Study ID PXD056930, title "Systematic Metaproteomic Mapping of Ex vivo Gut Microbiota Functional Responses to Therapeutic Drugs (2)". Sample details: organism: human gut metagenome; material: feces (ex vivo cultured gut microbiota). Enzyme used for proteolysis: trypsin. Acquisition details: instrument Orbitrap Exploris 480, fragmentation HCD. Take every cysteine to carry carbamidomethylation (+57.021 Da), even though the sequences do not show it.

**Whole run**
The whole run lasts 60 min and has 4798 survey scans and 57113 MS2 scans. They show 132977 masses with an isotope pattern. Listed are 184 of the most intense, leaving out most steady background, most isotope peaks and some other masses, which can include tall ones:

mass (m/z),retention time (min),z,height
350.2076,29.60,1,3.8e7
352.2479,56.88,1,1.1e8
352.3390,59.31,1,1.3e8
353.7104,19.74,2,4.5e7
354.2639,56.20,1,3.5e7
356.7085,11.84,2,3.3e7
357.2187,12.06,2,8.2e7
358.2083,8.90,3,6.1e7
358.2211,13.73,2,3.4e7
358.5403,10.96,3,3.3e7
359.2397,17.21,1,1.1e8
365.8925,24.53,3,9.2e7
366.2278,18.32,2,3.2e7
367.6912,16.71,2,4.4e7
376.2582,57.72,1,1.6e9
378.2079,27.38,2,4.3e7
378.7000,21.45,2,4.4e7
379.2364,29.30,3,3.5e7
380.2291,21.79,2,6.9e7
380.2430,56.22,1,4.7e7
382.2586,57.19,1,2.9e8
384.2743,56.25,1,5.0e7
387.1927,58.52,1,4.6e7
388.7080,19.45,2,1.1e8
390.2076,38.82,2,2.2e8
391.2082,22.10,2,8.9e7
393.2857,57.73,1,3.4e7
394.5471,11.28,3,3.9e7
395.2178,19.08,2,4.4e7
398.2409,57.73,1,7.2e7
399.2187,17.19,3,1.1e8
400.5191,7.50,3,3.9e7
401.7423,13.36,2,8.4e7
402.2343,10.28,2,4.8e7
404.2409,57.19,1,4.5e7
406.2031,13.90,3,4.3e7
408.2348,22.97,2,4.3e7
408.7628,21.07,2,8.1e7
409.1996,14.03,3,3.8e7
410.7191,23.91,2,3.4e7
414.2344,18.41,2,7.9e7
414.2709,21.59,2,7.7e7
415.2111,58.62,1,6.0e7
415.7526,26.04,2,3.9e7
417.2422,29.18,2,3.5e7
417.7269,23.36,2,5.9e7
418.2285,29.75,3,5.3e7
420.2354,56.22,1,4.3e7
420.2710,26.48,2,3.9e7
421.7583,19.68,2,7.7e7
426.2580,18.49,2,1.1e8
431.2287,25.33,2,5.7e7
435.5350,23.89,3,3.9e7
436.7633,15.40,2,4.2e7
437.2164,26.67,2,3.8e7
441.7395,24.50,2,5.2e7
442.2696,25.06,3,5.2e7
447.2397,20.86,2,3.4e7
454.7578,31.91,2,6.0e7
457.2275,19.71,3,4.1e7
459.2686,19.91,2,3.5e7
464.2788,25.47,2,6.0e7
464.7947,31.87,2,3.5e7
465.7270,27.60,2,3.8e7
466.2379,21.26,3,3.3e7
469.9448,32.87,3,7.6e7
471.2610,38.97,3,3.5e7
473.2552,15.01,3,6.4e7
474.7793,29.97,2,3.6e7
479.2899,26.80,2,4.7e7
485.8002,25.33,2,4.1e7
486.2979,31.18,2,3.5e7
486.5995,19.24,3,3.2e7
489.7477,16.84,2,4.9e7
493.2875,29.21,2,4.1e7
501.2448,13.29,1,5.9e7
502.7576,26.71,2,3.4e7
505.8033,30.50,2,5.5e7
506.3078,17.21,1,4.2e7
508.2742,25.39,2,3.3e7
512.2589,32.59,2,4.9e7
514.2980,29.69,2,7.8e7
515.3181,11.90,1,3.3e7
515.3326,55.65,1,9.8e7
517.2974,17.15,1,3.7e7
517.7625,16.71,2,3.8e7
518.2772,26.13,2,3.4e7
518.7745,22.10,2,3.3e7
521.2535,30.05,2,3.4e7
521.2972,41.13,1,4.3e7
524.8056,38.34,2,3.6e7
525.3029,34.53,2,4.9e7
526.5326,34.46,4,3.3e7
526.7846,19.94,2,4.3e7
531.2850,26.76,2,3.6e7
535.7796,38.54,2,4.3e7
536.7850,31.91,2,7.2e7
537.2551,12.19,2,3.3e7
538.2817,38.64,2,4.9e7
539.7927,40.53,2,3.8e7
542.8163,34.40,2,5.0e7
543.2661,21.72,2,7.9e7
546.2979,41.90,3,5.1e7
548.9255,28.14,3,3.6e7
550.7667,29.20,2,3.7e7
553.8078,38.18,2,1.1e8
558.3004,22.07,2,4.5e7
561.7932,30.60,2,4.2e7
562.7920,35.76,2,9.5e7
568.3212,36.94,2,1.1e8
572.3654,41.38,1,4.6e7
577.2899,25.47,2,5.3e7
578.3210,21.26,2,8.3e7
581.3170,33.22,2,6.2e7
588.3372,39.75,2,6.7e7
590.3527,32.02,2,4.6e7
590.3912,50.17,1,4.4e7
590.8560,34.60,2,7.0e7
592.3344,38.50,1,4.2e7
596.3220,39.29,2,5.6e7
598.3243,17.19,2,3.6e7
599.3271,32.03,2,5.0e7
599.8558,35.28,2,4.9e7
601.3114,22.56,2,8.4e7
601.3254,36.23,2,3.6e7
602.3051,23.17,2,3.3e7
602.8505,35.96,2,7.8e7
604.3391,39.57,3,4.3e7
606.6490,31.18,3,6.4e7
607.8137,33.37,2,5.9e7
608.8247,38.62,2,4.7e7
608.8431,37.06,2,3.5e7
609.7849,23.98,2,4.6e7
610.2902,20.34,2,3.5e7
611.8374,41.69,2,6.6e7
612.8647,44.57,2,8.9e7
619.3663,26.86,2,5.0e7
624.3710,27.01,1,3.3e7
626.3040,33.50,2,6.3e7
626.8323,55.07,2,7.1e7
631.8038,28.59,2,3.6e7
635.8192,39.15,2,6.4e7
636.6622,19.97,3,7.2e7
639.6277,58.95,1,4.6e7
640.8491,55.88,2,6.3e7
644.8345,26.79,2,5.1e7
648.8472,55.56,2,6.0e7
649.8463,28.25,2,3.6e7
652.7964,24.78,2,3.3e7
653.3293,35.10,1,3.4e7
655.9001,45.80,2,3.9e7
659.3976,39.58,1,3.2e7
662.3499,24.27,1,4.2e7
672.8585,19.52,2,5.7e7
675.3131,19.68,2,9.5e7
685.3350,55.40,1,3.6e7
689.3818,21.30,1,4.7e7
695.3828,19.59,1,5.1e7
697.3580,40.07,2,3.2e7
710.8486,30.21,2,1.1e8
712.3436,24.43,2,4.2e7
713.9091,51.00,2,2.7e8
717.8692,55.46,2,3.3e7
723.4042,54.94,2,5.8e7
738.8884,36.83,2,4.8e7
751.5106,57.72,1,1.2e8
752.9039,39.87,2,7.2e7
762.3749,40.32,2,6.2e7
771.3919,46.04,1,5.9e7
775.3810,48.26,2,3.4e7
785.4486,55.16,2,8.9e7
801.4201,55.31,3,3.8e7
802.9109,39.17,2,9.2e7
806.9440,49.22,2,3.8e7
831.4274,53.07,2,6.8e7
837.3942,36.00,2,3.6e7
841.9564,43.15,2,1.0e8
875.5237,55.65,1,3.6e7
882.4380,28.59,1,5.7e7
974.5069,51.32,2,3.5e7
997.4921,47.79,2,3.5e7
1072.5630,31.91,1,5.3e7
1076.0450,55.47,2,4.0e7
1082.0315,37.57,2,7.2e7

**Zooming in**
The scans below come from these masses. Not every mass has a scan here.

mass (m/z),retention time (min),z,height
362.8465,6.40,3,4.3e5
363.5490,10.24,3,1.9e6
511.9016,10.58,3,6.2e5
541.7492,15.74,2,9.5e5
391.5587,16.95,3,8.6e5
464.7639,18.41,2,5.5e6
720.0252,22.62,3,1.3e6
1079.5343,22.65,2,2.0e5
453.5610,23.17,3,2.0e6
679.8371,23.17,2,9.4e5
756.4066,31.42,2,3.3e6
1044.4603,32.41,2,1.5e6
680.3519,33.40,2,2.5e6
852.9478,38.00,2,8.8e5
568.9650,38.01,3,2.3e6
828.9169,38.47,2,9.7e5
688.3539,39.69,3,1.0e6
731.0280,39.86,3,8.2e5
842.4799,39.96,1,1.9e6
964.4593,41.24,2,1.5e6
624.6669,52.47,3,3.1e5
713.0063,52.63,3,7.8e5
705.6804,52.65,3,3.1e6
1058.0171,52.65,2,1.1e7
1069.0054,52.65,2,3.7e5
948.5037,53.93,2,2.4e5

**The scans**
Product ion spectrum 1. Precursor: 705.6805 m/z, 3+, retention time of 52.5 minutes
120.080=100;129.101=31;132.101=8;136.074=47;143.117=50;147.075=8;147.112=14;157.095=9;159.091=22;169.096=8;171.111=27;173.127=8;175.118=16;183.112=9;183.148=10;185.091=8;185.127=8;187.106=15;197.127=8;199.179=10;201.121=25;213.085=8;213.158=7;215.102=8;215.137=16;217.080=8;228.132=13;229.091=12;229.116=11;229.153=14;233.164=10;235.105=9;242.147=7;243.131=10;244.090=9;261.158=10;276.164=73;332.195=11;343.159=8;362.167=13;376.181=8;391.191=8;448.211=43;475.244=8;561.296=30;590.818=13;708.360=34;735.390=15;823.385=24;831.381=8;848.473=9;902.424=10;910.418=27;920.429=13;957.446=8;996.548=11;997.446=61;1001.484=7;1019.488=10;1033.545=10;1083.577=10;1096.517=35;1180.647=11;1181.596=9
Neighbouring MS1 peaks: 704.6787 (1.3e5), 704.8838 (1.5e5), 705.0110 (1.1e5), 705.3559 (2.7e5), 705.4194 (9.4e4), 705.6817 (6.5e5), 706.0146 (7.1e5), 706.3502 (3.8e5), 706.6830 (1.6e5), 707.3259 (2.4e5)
Assignment: GILGYTEDAVVSSDFLGDTR, probability 99%
Identified fragments:
175.118  y1 +R
276.164  y2 +T
391.191  y3 +D
448.211  y4 +G
561.296  y5 +L
708.360  y6 +F
823.385  y7 +D
910.418  y8 +S
997.446  y9 +S
1096.517  y10 +V
171.111  b2 +GI
920.429  b9
1019.488  b10 +V
831.381  b8-H2O
902.424  b9-H2O
1001.484  b10-H2O
143.117  a2
169.096  int. VS-H2O
187.106  int. VS
217.080  int. DT
233.164  int. FL-CO
261.158  int. FL
376.181  int. DFL
120.080  immonium F
136.074  immonium Y

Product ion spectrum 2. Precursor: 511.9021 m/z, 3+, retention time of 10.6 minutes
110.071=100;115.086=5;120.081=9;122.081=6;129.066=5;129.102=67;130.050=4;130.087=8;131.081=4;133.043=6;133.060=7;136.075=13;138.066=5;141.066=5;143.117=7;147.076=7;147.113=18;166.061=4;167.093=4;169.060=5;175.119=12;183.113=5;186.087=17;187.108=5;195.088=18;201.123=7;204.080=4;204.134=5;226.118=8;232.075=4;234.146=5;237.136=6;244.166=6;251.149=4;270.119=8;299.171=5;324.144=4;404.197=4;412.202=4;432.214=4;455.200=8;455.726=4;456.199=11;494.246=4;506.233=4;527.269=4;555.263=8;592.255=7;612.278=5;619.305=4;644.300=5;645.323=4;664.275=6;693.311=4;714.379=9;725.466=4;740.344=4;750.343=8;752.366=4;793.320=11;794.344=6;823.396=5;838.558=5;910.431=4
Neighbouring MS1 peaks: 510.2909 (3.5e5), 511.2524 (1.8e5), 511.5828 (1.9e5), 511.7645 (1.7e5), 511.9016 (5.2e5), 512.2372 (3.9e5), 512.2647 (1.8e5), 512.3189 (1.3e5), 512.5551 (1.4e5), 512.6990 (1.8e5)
Assignment: HGFGGVGQTTHGQHN, probability 99%
Identified fragments:
133.060  y1 +N
270.119  y2 +H
455.200  y4 +GQ
592.255  y5 +H
693.311  y6 +T
794.344  y7 +T
195.088  b2 +HG
456.199  b5 +FGG
555.263  b6 +V
612.278  b7 +G
740.344  b8 +Q
324.144  b3-H2O
823.396  b9-H2O
412.202  b9-H2O²⁺
167.093  a2
527.269  a6
506.233  parent-NH3³⁺
110.071  immonium H
120.081  immonium F

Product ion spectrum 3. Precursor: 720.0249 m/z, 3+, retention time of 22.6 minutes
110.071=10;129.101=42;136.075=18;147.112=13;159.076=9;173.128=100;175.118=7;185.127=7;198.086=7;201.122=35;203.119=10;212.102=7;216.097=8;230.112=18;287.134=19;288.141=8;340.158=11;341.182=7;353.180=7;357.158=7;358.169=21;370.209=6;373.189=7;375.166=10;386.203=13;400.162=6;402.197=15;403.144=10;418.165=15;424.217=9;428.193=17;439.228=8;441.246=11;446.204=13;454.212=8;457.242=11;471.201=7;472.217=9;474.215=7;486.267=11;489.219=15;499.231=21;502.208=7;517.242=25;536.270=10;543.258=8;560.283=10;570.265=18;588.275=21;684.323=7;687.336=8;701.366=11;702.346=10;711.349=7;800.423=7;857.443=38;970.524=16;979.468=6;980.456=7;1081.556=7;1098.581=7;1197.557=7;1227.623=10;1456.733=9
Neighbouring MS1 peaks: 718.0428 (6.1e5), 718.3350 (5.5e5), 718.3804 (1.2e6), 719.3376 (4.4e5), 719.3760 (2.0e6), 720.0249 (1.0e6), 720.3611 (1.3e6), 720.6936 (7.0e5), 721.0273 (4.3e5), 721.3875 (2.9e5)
Assignment: TVTGEDVTQEQLGGASVHTTK, probability 90%
Identified fragments:
147.112  y1 +K
486.267  y4 +HTT
800.423  y8
857.443  y9 +G
970.524  y10 +L
1098.581  y11 +Q
1227.623  y12 +E
1456.733  y14 +TQ
979.468  y19²⁺
201.122  b2 +TV
129.101  y1-H2O
1081.556  y11-NH3
341.182  b4-H2O
684.323  b7-H2O
173.128  a2
198.086  int. GAS-H2O
216.097  int. GAS
340.158  int. HTT
403.144  int. TGED
439.228  int. VHTT
110.071  immonium H

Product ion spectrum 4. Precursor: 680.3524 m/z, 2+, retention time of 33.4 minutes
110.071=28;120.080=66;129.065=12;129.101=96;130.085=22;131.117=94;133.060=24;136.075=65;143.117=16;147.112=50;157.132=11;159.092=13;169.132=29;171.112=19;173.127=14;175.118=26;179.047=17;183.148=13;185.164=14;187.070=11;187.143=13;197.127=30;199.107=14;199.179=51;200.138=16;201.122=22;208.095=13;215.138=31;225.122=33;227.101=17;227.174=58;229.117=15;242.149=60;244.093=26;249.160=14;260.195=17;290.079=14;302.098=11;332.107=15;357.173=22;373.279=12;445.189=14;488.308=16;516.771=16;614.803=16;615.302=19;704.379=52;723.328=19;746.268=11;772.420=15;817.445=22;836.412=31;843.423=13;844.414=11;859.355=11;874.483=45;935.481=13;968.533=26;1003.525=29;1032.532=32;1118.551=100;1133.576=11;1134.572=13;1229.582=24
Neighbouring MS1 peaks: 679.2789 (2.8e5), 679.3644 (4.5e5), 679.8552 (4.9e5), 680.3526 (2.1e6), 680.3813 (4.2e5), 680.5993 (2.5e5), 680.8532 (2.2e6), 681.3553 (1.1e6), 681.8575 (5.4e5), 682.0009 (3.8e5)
Assignment: LQDEGISEDLIK, probability 99%
Identified fragments:
147.112  y1 +K
260.195  y2 +I
373.279  y3 +L
488.308  y4 +D
704.379  y6 +SE
874.483  y8 +GI
1003.525  y9 +E
1118.551  y10 +D
242.149  b2 +LQ
357.173  b3 +D
129.101  y1-H2O
130.085  y1-NH3
1229.582  y11-NH3
614.803  y11-H2O²⁺
225.122  b2-NH3
302.098  int. DEG
332.107  int. SED
445.189  int. ISED
615.302  y11-H2O²⁺ isotope

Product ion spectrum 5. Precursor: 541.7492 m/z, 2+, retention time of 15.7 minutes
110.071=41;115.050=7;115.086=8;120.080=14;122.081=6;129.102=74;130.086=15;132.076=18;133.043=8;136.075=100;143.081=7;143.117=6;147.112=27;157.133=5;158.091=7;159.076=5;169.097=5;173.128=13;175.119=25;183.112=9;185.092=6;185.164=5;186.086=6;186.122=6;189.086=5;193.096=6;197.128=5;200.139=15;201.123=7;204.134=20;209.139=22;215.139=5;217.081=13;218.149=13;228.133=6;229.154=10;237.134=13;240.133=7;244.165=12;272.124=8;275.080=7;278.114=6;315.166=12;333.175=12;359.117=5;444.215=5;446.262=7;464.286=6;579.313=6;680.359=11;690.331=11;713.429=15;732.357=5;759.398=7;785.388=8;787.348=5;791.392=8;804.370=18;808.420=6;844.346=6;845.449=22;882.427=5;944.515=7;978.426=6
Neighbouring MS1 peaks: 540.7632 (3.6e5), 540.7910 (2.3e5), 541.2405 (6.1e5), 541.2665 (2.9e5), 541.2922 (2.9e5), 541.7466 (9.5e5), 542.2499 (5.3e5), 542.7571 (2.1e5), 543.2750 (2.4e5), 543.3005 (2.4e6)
Assignment: NCQTDFVAK, probability 99%
Identified fragments:
147.112  y1 +K
218.149  y2 +A
464.286  y4 +FV
579.313  y5 +D
680.359  y6 +T
808.420  y7 +Q
275.080  b2 +NC
129.102  y1-H2O
130.086  y1-NH3
200.139  y2-H2O
201.123  y2-NH3
791.392  y7-NH3
120.080  immonium F
133.043  immonium C(cam)

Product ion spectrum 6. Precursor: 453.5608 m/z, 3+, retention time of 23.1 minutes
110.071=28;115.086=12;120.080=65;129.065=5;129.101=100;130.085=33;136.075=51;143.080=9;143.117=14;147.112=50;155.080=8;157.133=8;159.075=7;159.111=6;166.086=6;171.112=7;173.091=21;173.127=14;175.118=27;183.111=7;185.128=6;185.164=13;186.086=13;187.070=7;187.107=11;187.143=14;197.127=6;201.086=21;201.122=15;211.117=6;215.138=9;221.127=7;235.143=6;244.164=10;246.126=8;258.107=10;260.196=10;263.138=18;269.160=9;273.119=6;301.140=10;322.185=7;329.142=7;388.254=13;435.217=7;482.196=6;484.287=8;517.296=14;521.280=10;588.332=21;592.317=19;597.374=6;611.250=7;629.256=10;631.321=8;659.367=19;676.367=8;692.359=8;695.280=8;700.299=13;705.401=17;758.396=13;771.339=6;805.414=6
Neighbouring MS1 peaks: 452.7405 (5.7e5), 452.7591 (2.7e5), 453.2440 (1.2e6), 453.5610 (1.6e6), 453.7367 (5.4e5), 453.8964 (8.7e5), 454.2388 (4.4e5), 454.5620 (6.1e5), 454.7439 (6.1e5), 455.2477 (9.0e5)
Assignment: AGHESFAAAEGAIK, probability 99%
Identified fragments:
147.112  y1 +K
260.196  y2 +I
388.254  y4 +GA
517.296  y5 +E
588.332  y6 +A
659.367  y7 +A
129.065  b2 +AG
482.196  b5 +HES
700.299  b7 +FA
771.339  b8 +A
129.101  y1-H2O
130.085  y1-NH3
611.250  b6-H2O
258.107  int. AEG
329.142  int. AAEG
110.071  immonium H
120.080  immonium F

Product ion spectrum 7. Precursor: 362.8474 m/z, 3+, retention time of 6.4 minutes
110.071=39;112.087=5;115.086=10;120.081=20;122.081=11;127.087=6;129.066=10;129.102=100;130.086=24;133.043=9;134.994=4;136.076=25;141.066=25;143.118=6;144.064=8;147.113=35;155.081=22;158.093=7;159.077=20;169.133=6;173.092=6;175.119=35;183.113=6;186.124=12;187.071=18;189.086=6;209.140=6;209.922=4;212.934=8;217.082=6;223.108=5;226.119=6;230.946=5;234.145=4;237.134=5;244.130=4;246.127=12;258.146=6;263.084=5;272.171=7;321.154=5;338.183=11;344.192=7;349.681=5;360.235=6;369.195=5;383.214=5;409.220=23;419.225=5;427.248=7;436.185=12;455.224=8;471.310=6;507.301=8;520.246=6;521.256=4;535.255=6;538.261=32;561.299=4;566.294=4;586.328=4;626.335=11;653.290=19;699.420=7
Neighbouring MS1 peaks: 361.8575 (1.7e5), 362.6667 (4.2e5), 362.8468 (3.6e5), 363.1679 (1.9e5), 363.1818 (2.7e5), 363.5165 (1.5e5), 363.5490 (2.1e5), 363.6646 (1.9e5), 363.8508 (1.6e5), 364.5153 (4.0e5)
Assignment: DGKPGPVCEK, probability 80%; something unlisted, probability 20%
Identified fragments:
147.113  y1 +K
436.185  y3 +CE
535.255  y4 +V
455.224  b5
129.102  y1-H2O
130.086  y1-NH3
258.146  y2-H2O
133.043  immonium C(cam)

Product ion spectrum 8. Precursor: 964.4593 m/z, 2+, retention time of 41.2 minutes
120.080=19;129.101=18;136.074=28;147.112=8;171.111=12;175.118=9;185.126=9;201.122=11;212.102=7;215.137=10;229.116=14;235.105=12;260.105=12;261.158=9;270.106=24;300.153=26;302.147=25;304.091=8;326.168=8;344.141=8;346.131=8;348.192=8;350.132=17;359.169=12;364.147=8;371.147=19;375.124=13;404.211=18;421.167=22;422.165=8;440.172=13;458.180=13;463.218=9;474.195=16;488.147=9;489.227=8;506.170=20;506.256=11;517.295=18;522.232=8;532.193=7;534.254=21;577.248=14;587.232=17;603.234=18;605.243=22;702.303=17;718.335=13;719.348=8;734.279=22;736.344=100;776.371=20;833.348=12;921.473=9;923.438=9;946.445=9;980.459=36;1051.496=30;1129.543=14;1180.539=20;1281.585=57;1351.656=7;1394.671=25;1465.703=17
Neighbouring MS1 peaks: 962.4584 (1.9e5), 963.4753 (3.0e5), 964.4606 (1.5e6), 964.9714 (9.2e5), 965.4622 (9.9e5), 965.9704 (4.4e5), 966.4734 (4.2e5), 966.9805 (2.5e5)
Assignment: no confident match

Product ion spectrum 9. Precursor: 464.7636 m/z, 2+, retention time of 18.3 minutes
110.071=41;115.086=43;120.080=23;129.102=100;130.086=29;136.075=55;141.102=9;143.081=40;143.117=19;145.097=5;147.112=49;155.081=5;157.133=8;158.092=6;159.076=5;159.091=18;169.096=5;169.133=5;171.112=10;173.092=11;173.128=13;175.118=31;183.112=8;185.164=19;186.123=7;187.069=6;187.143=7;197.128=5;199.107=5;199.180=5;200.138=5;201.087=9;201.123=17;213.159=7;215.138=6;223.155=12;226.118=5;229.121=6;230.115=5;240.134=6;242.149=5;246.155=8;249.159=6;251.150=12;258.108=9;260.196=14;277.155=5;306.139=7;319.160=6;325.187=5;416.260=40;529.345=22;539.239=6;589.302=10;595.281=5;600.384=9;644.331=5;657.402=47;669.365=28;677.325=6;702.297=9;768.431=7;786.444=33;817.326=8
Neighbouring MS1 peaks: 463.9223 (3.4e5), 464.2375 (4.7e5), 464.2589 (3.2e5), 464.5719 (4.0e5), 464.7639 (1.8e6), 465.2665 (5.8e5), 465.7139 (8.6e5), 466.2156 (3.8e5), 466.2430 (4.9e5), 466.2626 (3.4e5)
Assignment: AAEGAIGIAR, probability 99%
Identified fragments:
175.118  y1 +R
246.155  y2 +A
416.260  y4 +GI
529.345  y5 +I
600.384  y6 +A
657.402  y7 +G
786.444  y8 +E
143.081  b2 +AA
158.092  y1-NH3
768.431  y8-H2O
115.086  a2
242.149  int. GAI
258.108  int. AEG

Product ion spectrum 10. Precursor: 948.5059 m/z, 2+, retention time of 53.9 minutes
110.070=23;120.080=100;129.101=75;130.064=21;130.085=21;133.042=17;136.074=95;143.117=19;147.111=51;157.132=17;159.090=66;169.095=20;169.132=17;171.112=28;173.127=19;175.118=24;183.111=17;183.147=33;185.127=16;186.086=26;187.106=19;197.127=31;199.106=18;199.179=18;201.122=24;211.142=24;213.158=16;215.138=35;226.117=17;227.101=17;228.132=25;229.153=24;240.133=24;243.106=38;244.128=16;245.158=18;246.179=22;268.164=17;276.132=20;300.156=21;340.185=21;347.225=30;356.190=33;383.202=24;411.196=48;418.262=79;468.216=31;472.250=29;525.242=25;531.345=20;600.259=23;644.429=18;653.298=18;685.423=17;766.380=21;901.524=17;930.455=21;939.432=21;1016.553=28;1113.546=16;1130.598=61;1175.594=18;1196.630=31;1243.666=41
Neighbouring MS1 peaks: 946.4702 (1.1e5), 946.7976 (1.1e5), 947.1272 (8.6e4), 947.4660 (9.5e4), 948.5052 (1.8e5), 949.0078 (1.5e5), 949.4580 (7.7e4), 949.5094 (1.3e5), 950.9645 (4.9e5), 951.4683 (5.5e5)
Assignment: (-17.03)-QWLGGQLNDEQLIATVK, probability 90%
Identified fragments:
147.111  y1 +K
246.179  y2 +V
347.225  y3 +T
418.262  y4 +A
531.345  y5 +I
644.429  y6 +L
901.524  y8 +EQ
1016.553  y9 +D
1130.598  y10 +N
1243.666  y11 +L
411.196  b3 +(-17.03)-QWL
468.216  b4 +G
525.242  b5 +G
653.298  b6 +Q
766.380  b7 +L
129.101  y1-H2O
130.085  y1-NH3
229.153  y2-NH3
383.202  a3
228.132  int. LGG
243.106  int. GGQ
356.190  int. QLN
159.090  immonium W

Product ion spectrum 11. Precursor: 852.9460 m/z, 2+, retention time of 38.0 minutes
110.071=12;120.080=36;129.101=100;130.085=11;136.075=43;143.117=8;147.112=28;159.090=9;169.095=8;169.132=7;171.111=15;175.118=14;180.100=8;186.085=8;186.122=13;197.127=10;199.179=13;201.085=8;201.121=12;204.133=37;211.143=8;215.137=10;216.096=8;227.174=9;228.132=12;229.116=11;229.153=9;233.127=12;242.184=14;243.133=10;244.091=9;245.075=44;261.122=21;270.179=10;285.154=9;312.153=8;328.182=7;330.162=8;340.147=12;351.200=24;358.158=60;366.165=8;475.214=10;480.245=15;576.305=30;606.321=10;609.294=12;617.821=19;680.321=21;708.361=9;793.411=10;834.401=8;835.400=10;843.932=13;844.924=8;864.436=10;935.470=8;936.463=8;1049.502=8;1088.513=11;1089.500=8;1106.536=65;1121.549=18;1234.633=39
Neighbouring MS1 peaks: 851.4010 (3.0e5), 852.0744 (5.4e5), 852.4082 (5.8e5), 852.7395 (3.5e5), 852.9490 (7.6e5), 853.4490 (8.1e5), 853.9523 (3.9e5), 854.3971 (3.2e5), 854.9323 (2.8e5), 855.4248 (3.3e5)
Assignment: EDLLKGNAAIAEEFGK, probability 99%
Identified fragments:
147.112  y1 +K
204.133  y2 +G
351.200  y3 +F
480.245  y4 +E
680.321  y6 +AE
793.411  y7 +I
864.436  y8 +A
935.470  y9 +A
1106.536  y11 +GN
1234.633  y12 +K
617.821  y12²⁺
245.075  b2 +ED
358.158  b3 +L
129.101  y1-H2O
130.085  y1-NH3
186.122  y2-H2O
1089.500  y11-NH3
340.147  b3-H2O
330.162  a3
843.932  parent-H2O²⁺
186.085  int. NA
199.179  int. LL-CO
201.085  int. AE
201.121  int. DL-CO
227.174  int. LL
229.116  int. DL
242.184  int. LK
120.080  immonium F

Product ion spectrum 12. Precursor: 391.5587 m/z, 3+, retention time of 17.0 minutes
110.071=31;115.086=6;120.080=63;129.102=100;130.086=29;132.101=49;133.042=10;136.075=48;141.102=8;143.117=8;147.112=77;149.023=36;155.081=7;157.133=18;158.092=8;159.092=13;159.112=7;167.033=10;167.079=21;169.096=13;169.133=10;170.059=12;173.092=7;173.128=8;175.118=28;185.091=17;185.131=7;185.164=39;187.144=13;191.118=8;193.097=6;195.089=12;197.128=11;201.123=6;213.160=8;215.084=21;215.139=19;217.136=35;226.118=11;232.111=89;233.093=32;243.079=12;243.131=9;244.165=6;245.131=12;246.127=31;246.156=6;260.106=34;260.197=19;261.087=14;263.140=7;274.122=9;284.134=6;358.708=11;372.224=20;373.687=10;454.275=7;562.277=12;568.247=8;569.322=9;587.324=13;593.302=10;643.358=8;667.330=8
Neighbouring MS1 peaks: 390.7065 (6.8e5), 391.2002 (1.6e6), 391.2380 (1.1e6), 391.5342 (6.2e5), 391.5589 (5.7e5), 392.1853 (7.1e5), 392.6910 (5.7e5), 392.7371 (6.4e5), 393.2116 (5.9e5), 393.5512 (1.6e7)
Assignment: unknown

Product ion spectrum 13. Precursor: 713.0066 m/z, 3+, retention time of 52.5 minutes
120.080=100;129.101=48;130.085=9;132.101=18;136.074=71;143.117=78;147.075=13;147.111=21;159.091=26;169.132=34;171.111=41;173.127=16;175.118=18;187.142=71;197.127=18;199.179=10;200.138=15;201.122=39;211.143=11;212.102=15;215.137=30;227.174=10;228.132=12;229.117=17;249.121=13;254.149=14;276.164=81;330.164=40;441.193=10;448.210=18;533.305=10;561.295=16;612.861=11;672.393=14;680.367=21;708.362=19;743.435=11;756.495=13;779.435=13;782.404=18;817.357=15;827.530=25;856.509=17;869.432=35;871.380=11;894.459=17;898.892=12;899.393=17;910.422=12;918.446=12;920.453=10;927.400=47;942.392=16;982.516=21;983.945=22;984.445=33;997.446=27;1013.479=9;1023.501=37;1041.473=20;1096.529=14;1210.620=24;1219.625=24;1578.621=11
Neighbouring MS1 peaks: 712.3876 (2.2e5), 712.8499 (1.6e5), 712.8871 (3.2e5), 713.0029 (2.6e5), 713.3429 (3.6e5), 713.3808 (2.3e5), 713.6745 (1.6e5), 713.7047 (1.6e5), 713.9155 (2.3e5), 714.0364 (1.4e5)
Compared with scan 1, this peptide measures about 21.98 Da heavier. Recurring here: scan 1's y1, y2, y4, y5, y6, y8, y9 and y10. Shifted by that mass: scan 1's b9 to 942.392, b10 to 1041.473.
Assignment: GILGYTEDAVVSSDFLGDTR + a sodium ion in place of a proton (+21.982 Da) (site open), probability 90%
Identified fragments:
175.118  y1 +R
276.164  y2 +T
448.210  y4 +GD
561.295  y5 +L
708.362  y6 +F
910.422  y8 +SD
997.446  y9 +S
1096.529  y10 +V
817.357  y15²⁺
898.892  y16²⁺ +Y
927.400  y17²⁺ +G
983.945  y18²⁺ +L
171.111  b2 +GI
871.380  b8
942.392  b9 +A
1041.473  b10 +V
143.117  a2
1013.479  a10
199.179  int. IL-CO
227.174  int. IL
120.080  immonium F
136.074  immonium Y
899.393  y16²⁺ isotope
984.445  y18²⁺ isotope

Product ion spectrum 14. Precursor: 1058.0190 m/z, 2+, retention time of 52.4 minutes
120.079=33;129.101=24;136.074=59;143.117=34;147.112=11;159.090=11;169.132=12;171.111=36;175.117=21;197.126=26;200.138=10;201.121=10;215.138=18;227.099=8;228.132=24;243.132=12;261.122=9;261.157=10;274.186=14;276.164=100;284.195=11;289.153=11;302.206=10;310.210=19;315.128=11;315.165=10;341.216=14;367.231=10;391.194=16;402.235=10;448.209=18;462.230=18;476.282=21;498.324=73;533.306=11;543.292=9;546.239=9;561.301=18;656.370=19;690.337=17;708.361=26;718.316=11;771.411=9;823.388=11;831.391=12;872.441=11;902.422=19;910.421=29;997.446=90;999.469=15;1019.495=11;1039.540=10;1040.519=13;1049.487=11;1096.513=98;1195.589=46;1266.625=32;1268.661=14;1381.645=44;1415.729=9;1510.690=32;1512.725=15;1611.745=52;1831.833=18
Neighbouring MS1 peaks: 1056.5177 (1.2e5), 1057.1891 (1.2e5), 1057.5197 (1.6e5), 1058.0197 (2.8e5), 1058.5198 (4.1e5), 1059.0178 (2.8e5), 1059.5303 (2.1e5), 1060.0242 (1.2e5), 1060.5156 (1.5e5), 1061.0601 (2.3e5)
Same neutral mass as scan 1, in a different charge state and at about the same time. Recurring here: scan 1's y3, y4, y5, y6, y7, y8, y9 and y10.
Assignment: GILGYTEDAVVSSDFLGDTR, probability 99%
Identified fragments:
175.117  y1 +R
276.164  y2 +T
391.194  y3 +D
448.209  y4 +G
561.301  y5 +L
708.361  y6 +F
823.388  y7 +D
910.421  y8 +S
997.446  y9 +S
1096.513  y10 +V
1195.589  y11 +V
1266.625  y12 +A
1381.645  y13 +D
1510.690  y14 +E
1611.745  y15 +T
1831.833  y17 +GY
171.111  b2 +GI
284.195  b3 +L
341.216  b4 +G
1019.495  b10
543.292  y5-H2O
831.391  b8-H2O
902.422  b9-H2O
143.117  a2
1049.487  parent-NH3²⁺
261.157  int. FL
120.079  immonium F
136.074  immonium Y

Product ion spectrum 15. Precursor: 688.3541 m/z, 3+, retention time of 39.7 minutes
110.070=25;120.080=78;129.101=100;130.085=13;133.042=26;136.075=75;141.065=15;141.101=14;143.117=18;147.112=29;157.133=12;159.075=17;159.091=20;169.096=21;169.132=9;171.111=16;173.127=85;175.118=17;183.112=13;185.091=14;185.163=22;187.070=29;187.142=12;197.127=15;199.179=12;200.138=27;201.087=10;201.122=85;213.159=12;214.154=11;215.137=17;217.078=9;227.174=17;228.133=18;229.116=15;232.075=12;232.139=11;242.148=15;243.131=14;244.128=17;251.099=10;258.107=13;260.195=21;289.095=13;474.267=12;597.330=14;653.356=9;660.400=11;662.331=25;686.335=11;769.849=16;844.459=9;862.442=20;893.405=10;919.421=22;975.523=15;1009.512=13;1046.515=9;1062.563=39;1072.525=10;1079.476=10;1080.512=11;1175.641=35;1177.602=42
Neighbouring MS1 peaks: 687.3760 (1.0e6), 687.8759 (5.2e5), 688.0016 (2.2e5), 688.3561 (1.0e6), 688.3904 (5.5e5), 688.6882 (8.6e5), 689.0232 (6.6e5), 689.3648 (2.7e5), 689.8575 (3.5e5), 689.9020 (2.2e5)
Assignment: ADACQIVKPAFSLTADDIK, probability 99%
Identified fragments:
147.112  y1 +K
260.195  y2 +I
662.331  y6
862.442  y8 +SL
1009.512  y9 +F
1177.602  y11 +PA
653.356  y12²⁺ +K
187.070  b2 +AD
258.107  b3 +A
129.101  y1-H2O
130.085  y1-NH3
159.075  a2
120.080  immonium F
133.042  immonium C(cam)

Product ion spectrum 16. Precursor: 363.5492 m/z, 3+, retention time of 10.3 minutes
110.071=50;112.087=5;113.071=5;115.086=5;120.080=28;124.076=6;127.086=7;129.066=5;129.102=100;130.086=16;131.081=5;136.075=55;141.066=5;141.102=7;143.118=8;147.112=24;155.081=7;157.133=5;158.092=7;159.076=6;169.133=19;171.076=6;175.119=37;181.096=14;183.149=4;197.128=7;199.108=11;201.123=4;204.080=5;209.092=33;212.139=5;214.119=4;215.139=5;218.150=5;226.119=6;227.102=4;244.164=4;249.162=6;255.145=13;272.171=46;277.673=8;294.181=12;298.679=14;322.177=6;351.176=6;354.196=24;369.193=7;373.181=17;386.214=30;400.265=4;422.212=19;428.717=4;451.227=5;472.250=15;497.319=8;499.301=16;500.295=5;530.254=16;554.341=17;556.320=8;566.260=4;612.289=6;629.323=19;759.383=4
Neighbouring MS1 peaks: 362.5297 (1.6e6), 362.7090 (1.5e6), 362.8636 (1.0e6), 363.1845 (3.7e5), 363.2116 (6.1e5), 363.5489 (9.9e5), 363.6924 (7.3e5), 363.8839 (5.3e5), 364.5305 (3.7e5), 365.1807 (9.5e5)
Assignment: HGGVALGPKPR, probability 99%
Identified fragments:
175.119  y1 +R
272.171  y2 +P
400.265  y3 +K
497.319  y4 +P
249.162  y4²⁺
554.341  y5 +G
277.673  y5²⁺
351.176  b4
422.212  b5 +A
158.092  y1-NH3
255.145  y2-NH3
214.119  int. GGV
110.071  immonium H
112.087  immonium R-NH3

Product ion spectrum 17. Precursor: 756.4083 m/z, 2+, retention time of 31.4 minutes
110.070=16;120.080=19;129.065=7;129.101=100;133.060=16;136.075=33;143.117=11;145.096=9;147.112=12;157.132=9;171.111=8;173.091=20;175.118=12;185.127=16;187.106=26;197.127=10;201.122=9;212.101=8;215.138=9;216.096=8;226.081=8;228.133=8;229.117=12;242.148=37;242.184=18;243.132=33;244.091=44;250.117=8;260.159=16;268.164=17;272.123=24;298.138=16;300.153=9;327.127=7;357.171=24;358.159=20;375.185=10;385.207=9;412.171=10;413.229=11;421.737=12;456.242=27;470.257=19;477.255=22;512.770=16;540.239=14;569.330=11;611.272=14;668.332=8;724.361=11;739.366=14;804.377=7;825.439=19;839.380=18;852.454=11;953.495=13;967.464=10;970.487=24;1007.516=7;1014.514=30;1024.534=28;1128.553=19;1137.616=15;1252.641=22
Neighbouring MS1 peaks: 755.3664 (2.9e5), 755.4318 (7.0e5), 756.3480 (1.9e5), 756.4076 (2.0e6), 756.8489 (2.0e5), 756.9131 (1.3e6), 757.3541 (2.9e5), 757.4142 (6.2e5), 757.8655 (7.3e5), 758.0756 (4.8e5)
Assignment: ATLKPEGQQALDQL, probability 90%
Identified fragments:
260.159  y2 +QL
375.185  y3 +D
173.091  b2 +AT
825.439  b8
953.495  b9 +Q
477.255  b9²⁺
1024.534  b10 +A
512.770  b10²⁺
1137.616  b11 +L
1252.641  b12 +D
242.148  y2-H2O
243.132  y2-NH3
357.171  y3-H2O
358.159  y3-NH3
470.257  y4-H2O
268.164  b3-H2O
1007.516  b10-NH3
145.096  a2
300.153  int. ALD
540.239  int. PEGQQ
611.272  int. PEGQQA

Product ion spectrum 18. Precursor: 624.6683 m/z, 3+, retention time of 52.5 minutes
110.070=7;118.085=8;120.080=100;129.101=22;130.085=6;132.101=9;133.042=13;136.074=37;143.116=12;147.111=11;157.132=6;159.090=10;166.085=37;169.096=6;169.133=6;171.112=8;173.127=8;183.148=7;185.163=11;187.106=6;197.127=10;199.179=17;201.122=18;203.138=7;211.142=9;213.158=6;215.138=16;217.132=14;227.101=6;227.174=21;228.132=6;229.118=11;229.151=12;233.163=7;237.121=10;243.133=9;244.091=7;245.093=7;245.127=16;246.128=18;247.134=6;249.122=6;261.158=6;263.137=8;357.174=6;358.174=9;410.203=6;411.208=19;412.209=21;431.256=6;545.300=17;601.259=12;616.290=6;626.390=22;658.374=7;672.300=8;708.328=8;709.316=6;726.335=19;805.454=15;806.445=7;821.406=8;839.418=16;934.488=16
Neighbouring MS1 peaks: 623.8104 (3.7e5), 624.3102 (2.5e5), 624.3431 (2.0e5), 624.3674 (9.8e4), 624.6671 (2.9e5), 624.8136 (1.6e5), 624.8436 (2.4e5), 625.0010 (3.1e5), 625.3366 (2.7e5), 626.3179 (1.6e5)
Assignment: TPGTPTGNIVEFINANVK, probability 90%
Identified fragments:
147.111  y1 +K
431.256  y4 +ANV
545.300  y5 +N
805.454  y7 +FI
934.488  y8 +E
357.174  b4
726.335  b8
839.418  b9 +I
129.101  y1-H2O
130.085  y1-NH3
229.151  y2-NH3
708.328  b8-H2O
709.316  b8-NH3
821.406  b9-H2O
171.112  a2
228.132  a3
120.080  immonium F

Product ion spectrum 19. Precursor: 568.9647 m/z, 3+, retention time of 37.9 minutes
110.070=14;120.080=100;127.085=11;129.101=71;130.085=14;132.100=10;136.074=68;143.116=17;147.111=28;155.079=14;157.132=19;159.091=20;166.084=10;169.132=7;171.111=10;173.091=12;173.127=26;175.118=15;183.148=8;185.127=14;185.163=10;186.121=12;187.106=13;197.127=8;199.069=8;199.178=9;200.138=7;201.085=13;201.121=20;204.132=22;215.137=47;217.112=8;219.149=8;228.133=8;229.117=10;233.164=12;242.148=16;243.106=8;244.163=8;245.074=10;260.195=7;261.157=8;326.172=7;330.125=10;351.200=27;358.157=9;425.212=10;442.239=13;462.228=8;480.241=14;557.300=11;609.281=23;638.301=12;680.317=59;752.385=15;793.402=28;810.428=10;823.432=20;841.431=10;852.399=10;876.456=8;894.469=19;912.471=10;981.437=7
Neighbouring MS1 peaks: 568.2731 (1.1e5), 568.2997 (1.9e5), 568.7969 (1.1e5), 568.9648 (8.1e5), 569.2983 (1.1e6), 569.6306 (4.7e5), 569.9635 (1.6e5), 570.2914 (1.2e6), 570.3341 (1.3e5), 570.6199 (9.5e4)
The same neutral mass as scan 11, at another charge and at about the same time. Recurring here: scan 11's b2, b3, y1, y2, y3, y4, y6 and y7.
Assignment: EDLLKGNAAIAEEFGK, probability 99%
Identified fragments:
147.111  y1 +K
204.132  y2 +G
351.200  y3 +F
480.241  y4 +E
609.281  y5 +E
680.317  y6 +A
793.402  y7 +I
245.074  b2 +ED
358.157  b3 +L
841.431  b8
912.471  b9 +A
129.101  y1-H2O
130.085  y1-NH3
186.121  y2-H2O
187.106  y2-NH3
462.228  y4-H2O
752.385  b7-H2O
243.106  int. GNA
330.125  int. AEE
120.080  immonium F

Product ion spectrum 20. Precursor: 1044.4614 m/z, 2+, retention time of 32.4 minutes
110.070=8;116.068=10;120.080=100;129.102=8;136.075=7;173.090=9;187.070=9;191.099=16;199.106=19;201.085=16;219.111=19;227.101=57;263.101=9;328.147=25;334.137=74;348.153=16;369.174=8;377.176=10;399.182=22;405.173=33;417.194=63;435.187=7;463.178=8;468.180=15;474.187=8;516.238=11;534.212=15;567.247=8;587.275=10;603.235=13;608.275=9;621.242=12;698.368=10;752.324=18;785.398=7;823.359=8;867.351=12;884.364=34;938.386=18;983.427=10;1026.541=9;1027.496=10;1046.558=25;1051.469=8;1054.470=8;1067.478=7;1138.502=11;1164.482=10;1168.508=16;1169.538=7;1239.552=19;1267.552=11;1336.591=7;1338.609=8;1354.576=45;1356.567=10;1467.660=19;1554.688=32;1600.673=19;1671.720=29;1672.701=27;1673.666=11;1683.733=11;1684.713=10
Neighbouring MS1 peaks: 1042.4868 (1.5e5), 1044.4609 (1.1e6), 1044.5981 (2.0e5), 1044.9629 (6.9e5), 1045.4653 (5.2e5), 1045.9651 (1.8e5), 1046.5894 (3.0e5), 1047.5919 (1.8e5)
Assignment: ADFAESIDANAVHGSDAPETA, probability 99%
Identified fragments:
191.099  y2 +TA
417.194  y4 +PE
884.364  y9
983.427  y10 +V
1054.470  y11 +A
1168.508  y12 +N
1239.552  y13 +A
1354.576  y14 +D
1467.660  y15 +I
1554.688  y16 +S
1683.733  y17 +E
187.070  b2 +AD
334.137  b3 +F
405.173  b4 +A
534.212  b5 +E
621.242  b6 +S
1600.673  b16
1671.720  b17 +A
173.090  y2-H2O
399.182  y4-H2O
603.235  b6-H2O
377.176  a4
199.106  int. PE-CO
201.085  int. AE
219.111  int. FA
227.101  int. PE
263.101  int. DF
328.147  int. PET
348.153  int. FAE
463.178  int. DFAE
110.070  immonium H
120.080  immonium F

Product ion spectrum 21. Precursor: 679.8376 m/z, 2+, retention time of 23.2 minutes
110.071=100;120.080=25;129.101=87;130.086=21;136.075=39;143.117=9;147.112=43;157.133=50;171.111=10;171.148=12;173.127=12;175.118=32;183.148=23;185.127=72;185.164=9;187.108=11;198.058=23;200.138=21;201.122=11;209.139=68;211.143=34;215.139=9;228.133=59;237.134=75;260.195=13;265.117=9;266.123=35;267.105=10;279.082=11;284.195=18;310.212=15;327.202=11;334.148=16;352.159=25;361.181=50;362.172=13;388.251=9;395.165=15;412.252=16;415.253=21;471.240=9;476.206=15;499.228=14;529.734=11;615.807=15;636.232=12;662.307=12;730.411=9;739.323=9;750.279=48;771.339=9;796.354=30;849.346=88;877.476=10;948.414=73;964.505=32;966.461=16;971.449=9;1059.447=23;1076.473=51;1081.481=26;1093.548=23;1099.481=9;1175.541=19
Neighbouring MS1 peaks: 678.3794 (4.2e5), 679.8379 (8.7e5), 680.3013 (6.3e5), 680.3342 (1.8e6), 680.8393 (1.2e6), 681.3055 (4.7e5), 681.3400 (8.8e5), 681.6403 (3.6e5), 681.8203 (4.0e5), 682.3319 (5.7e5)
Same neutral mass as scan 6, in a different charge state and at about the same time. Shared peaks include scan 6's b8, y1, y2 and y4.
Assignment: AGHESFAAAEGAIK, probability 99%
Identified fragments:
147.112  y1 +K
260.195  y2 +I
388.251  y4 +GA
730.411  y8
877.476  y9 +F
964.505  y10 +S
1093.548  y11 +E
615.807  y12²⁺ +H
266.123  b3 +AGH
395.165  b4 +E
771.339  b8
1099.481  b12
129.101  y1-H2O
130.086  y1-NH3
110.071  immonium H
120.080  immonium F

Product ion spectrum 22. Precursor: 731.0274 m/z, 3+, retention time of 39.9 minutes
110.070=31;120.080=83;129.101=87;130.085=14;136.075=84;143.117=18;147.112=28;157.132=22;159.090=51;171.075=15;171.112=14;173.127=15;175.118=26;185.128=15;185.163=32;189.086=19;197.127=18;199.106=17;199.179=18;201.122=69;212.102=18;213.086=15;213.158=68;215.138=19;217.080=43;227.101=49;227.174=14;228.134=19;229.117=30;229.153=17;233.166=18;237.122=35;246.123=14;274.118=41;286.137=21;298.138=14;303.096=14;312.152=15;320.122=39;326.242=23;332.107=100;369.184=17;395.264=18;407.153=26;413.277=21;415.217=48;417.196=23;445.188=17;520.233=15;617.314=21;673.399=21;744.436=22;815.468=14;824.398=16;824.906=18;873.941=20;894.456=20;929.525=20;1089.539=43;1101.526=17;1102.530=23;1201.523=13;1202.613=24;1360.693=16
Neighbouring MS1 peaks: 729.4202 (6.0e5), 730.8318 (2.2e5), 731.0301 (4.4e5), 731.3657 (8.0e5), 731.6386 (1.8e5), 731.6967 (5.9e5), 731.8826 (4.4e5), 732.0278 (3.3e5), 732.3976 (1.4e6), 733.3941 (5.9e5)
Assignment: TDDIVDTAGTLCNAAGALKER, probability 99%
Identified fragments:
175.118  y1 +R
673.399  y6
744.436  y7 +A
815.468  y8 +A
929.525  y9 +N
1089.539  y10 +C
1202.613  y11 +L
1360.693  y13 +GT
824.398  y16²⁺ +DTA
873.941  y17²⁺ +V
217.080  b2 +TD
332.107  b3 +D
445.188  b4 +I
1102.530  b11
189.086  a2
417.196  a4
824.906  y16²⁺ isotope

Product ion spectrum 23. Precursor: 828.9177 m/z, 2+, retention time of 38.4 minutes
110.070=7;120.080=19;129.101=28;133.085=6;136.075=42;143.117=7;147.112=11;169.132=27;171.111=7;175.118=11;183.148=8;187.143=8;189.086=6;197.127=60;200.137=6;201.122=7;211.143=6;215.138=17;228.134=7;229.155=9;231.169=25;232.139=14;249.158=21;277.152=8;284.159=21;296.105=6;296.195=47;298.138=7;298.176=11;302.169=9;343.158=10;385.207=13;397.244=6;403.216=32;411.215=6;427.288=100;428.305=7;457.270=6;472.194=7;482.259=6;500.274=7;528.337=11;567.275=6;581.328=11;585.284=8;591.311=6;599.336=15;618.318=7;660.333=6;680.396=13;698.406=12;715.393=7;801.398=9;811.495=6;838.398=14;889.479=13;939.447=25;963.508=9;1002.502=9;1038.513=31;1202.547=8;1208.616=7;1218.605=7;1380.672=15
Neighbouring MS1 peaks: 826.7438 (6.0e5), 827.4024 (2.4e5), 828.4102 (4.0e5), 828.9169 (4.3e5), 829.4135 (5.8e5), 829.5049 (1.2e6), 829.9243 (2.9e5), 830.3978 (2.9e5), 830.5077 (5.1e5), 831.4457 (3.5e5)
Assignment: YLGDGIVTGYGTIDGR, probability 99%
Identified fragments:
175.118  y1 +R
232.139  y2 +G
618.318  y6
838.398  y8 +GY
939.447  y9 +T
1038.513  y10 +V
1208.616  y12 +GI
1380.672  y14 +GD
277.152  b2 +YL
249.158  a2
343.158  int. LGDG
385.207  int. DGIV
136.075  immonium Y

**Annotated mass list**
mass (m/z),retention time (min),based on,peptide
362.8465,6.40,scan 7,DGKPGPVCEK (uncertain)
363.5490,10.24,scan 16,HGGVALGPKPR
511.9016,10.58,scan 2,HGFGGVGQTTHGQHN
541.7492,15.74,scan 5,NCQTDFVAK
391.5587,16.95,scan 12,unassigned
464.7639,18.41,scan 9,AAEGAIGIAR
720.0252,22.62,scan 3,TVTGEDVTQEQLGGASVHTTK
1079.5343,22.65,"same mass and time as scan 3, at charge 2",TVTGEDVTQEQLGGASVHTTK
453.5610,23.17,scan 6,AGHESFAAAEGAIK
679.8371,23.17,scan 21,AGHESFAAAEGAIK
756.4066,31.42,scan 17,ATLKPEGQQALDQL
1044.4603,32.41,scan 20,ADFAESIDANAVHGSDAPETA
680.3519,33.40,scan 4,LQDEGISEDLIK
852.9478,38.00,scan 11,EDLLKGNAAIAEEFGK
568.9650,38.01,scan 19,EDLLKGNAAIAEEFGK
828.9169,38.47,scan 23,YLGDGIVTGYGTIDGR
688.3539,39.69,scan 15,ADACQIVKPAFSLTADDIK
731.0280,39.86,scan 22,TDDIVDTAGTLCNAAGALKER
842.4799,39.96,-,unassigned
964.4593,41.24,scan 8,unassigned
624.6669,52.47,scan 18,TPGTPTGNIVEFINANVK
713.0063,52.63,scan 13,"GILGYTEDAVVSSDFLGDTR and a sodium ion in place of a proton (+21.982 Da), position not fixed by the fragments"
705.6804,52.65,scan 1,GILGYTEDAVVSSDFLGDTR
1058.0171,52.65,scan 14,GILGYTEDAVVSSDFLGDTR
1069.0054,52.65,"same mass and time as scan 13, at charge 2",GILGYTEDAVVSSDFLGDTR with a sodium ion in place of a proton (+21.982 Da) (unlocalised)
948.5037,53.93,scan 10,(-17.03)-QWLGGQLNDEQLIATVK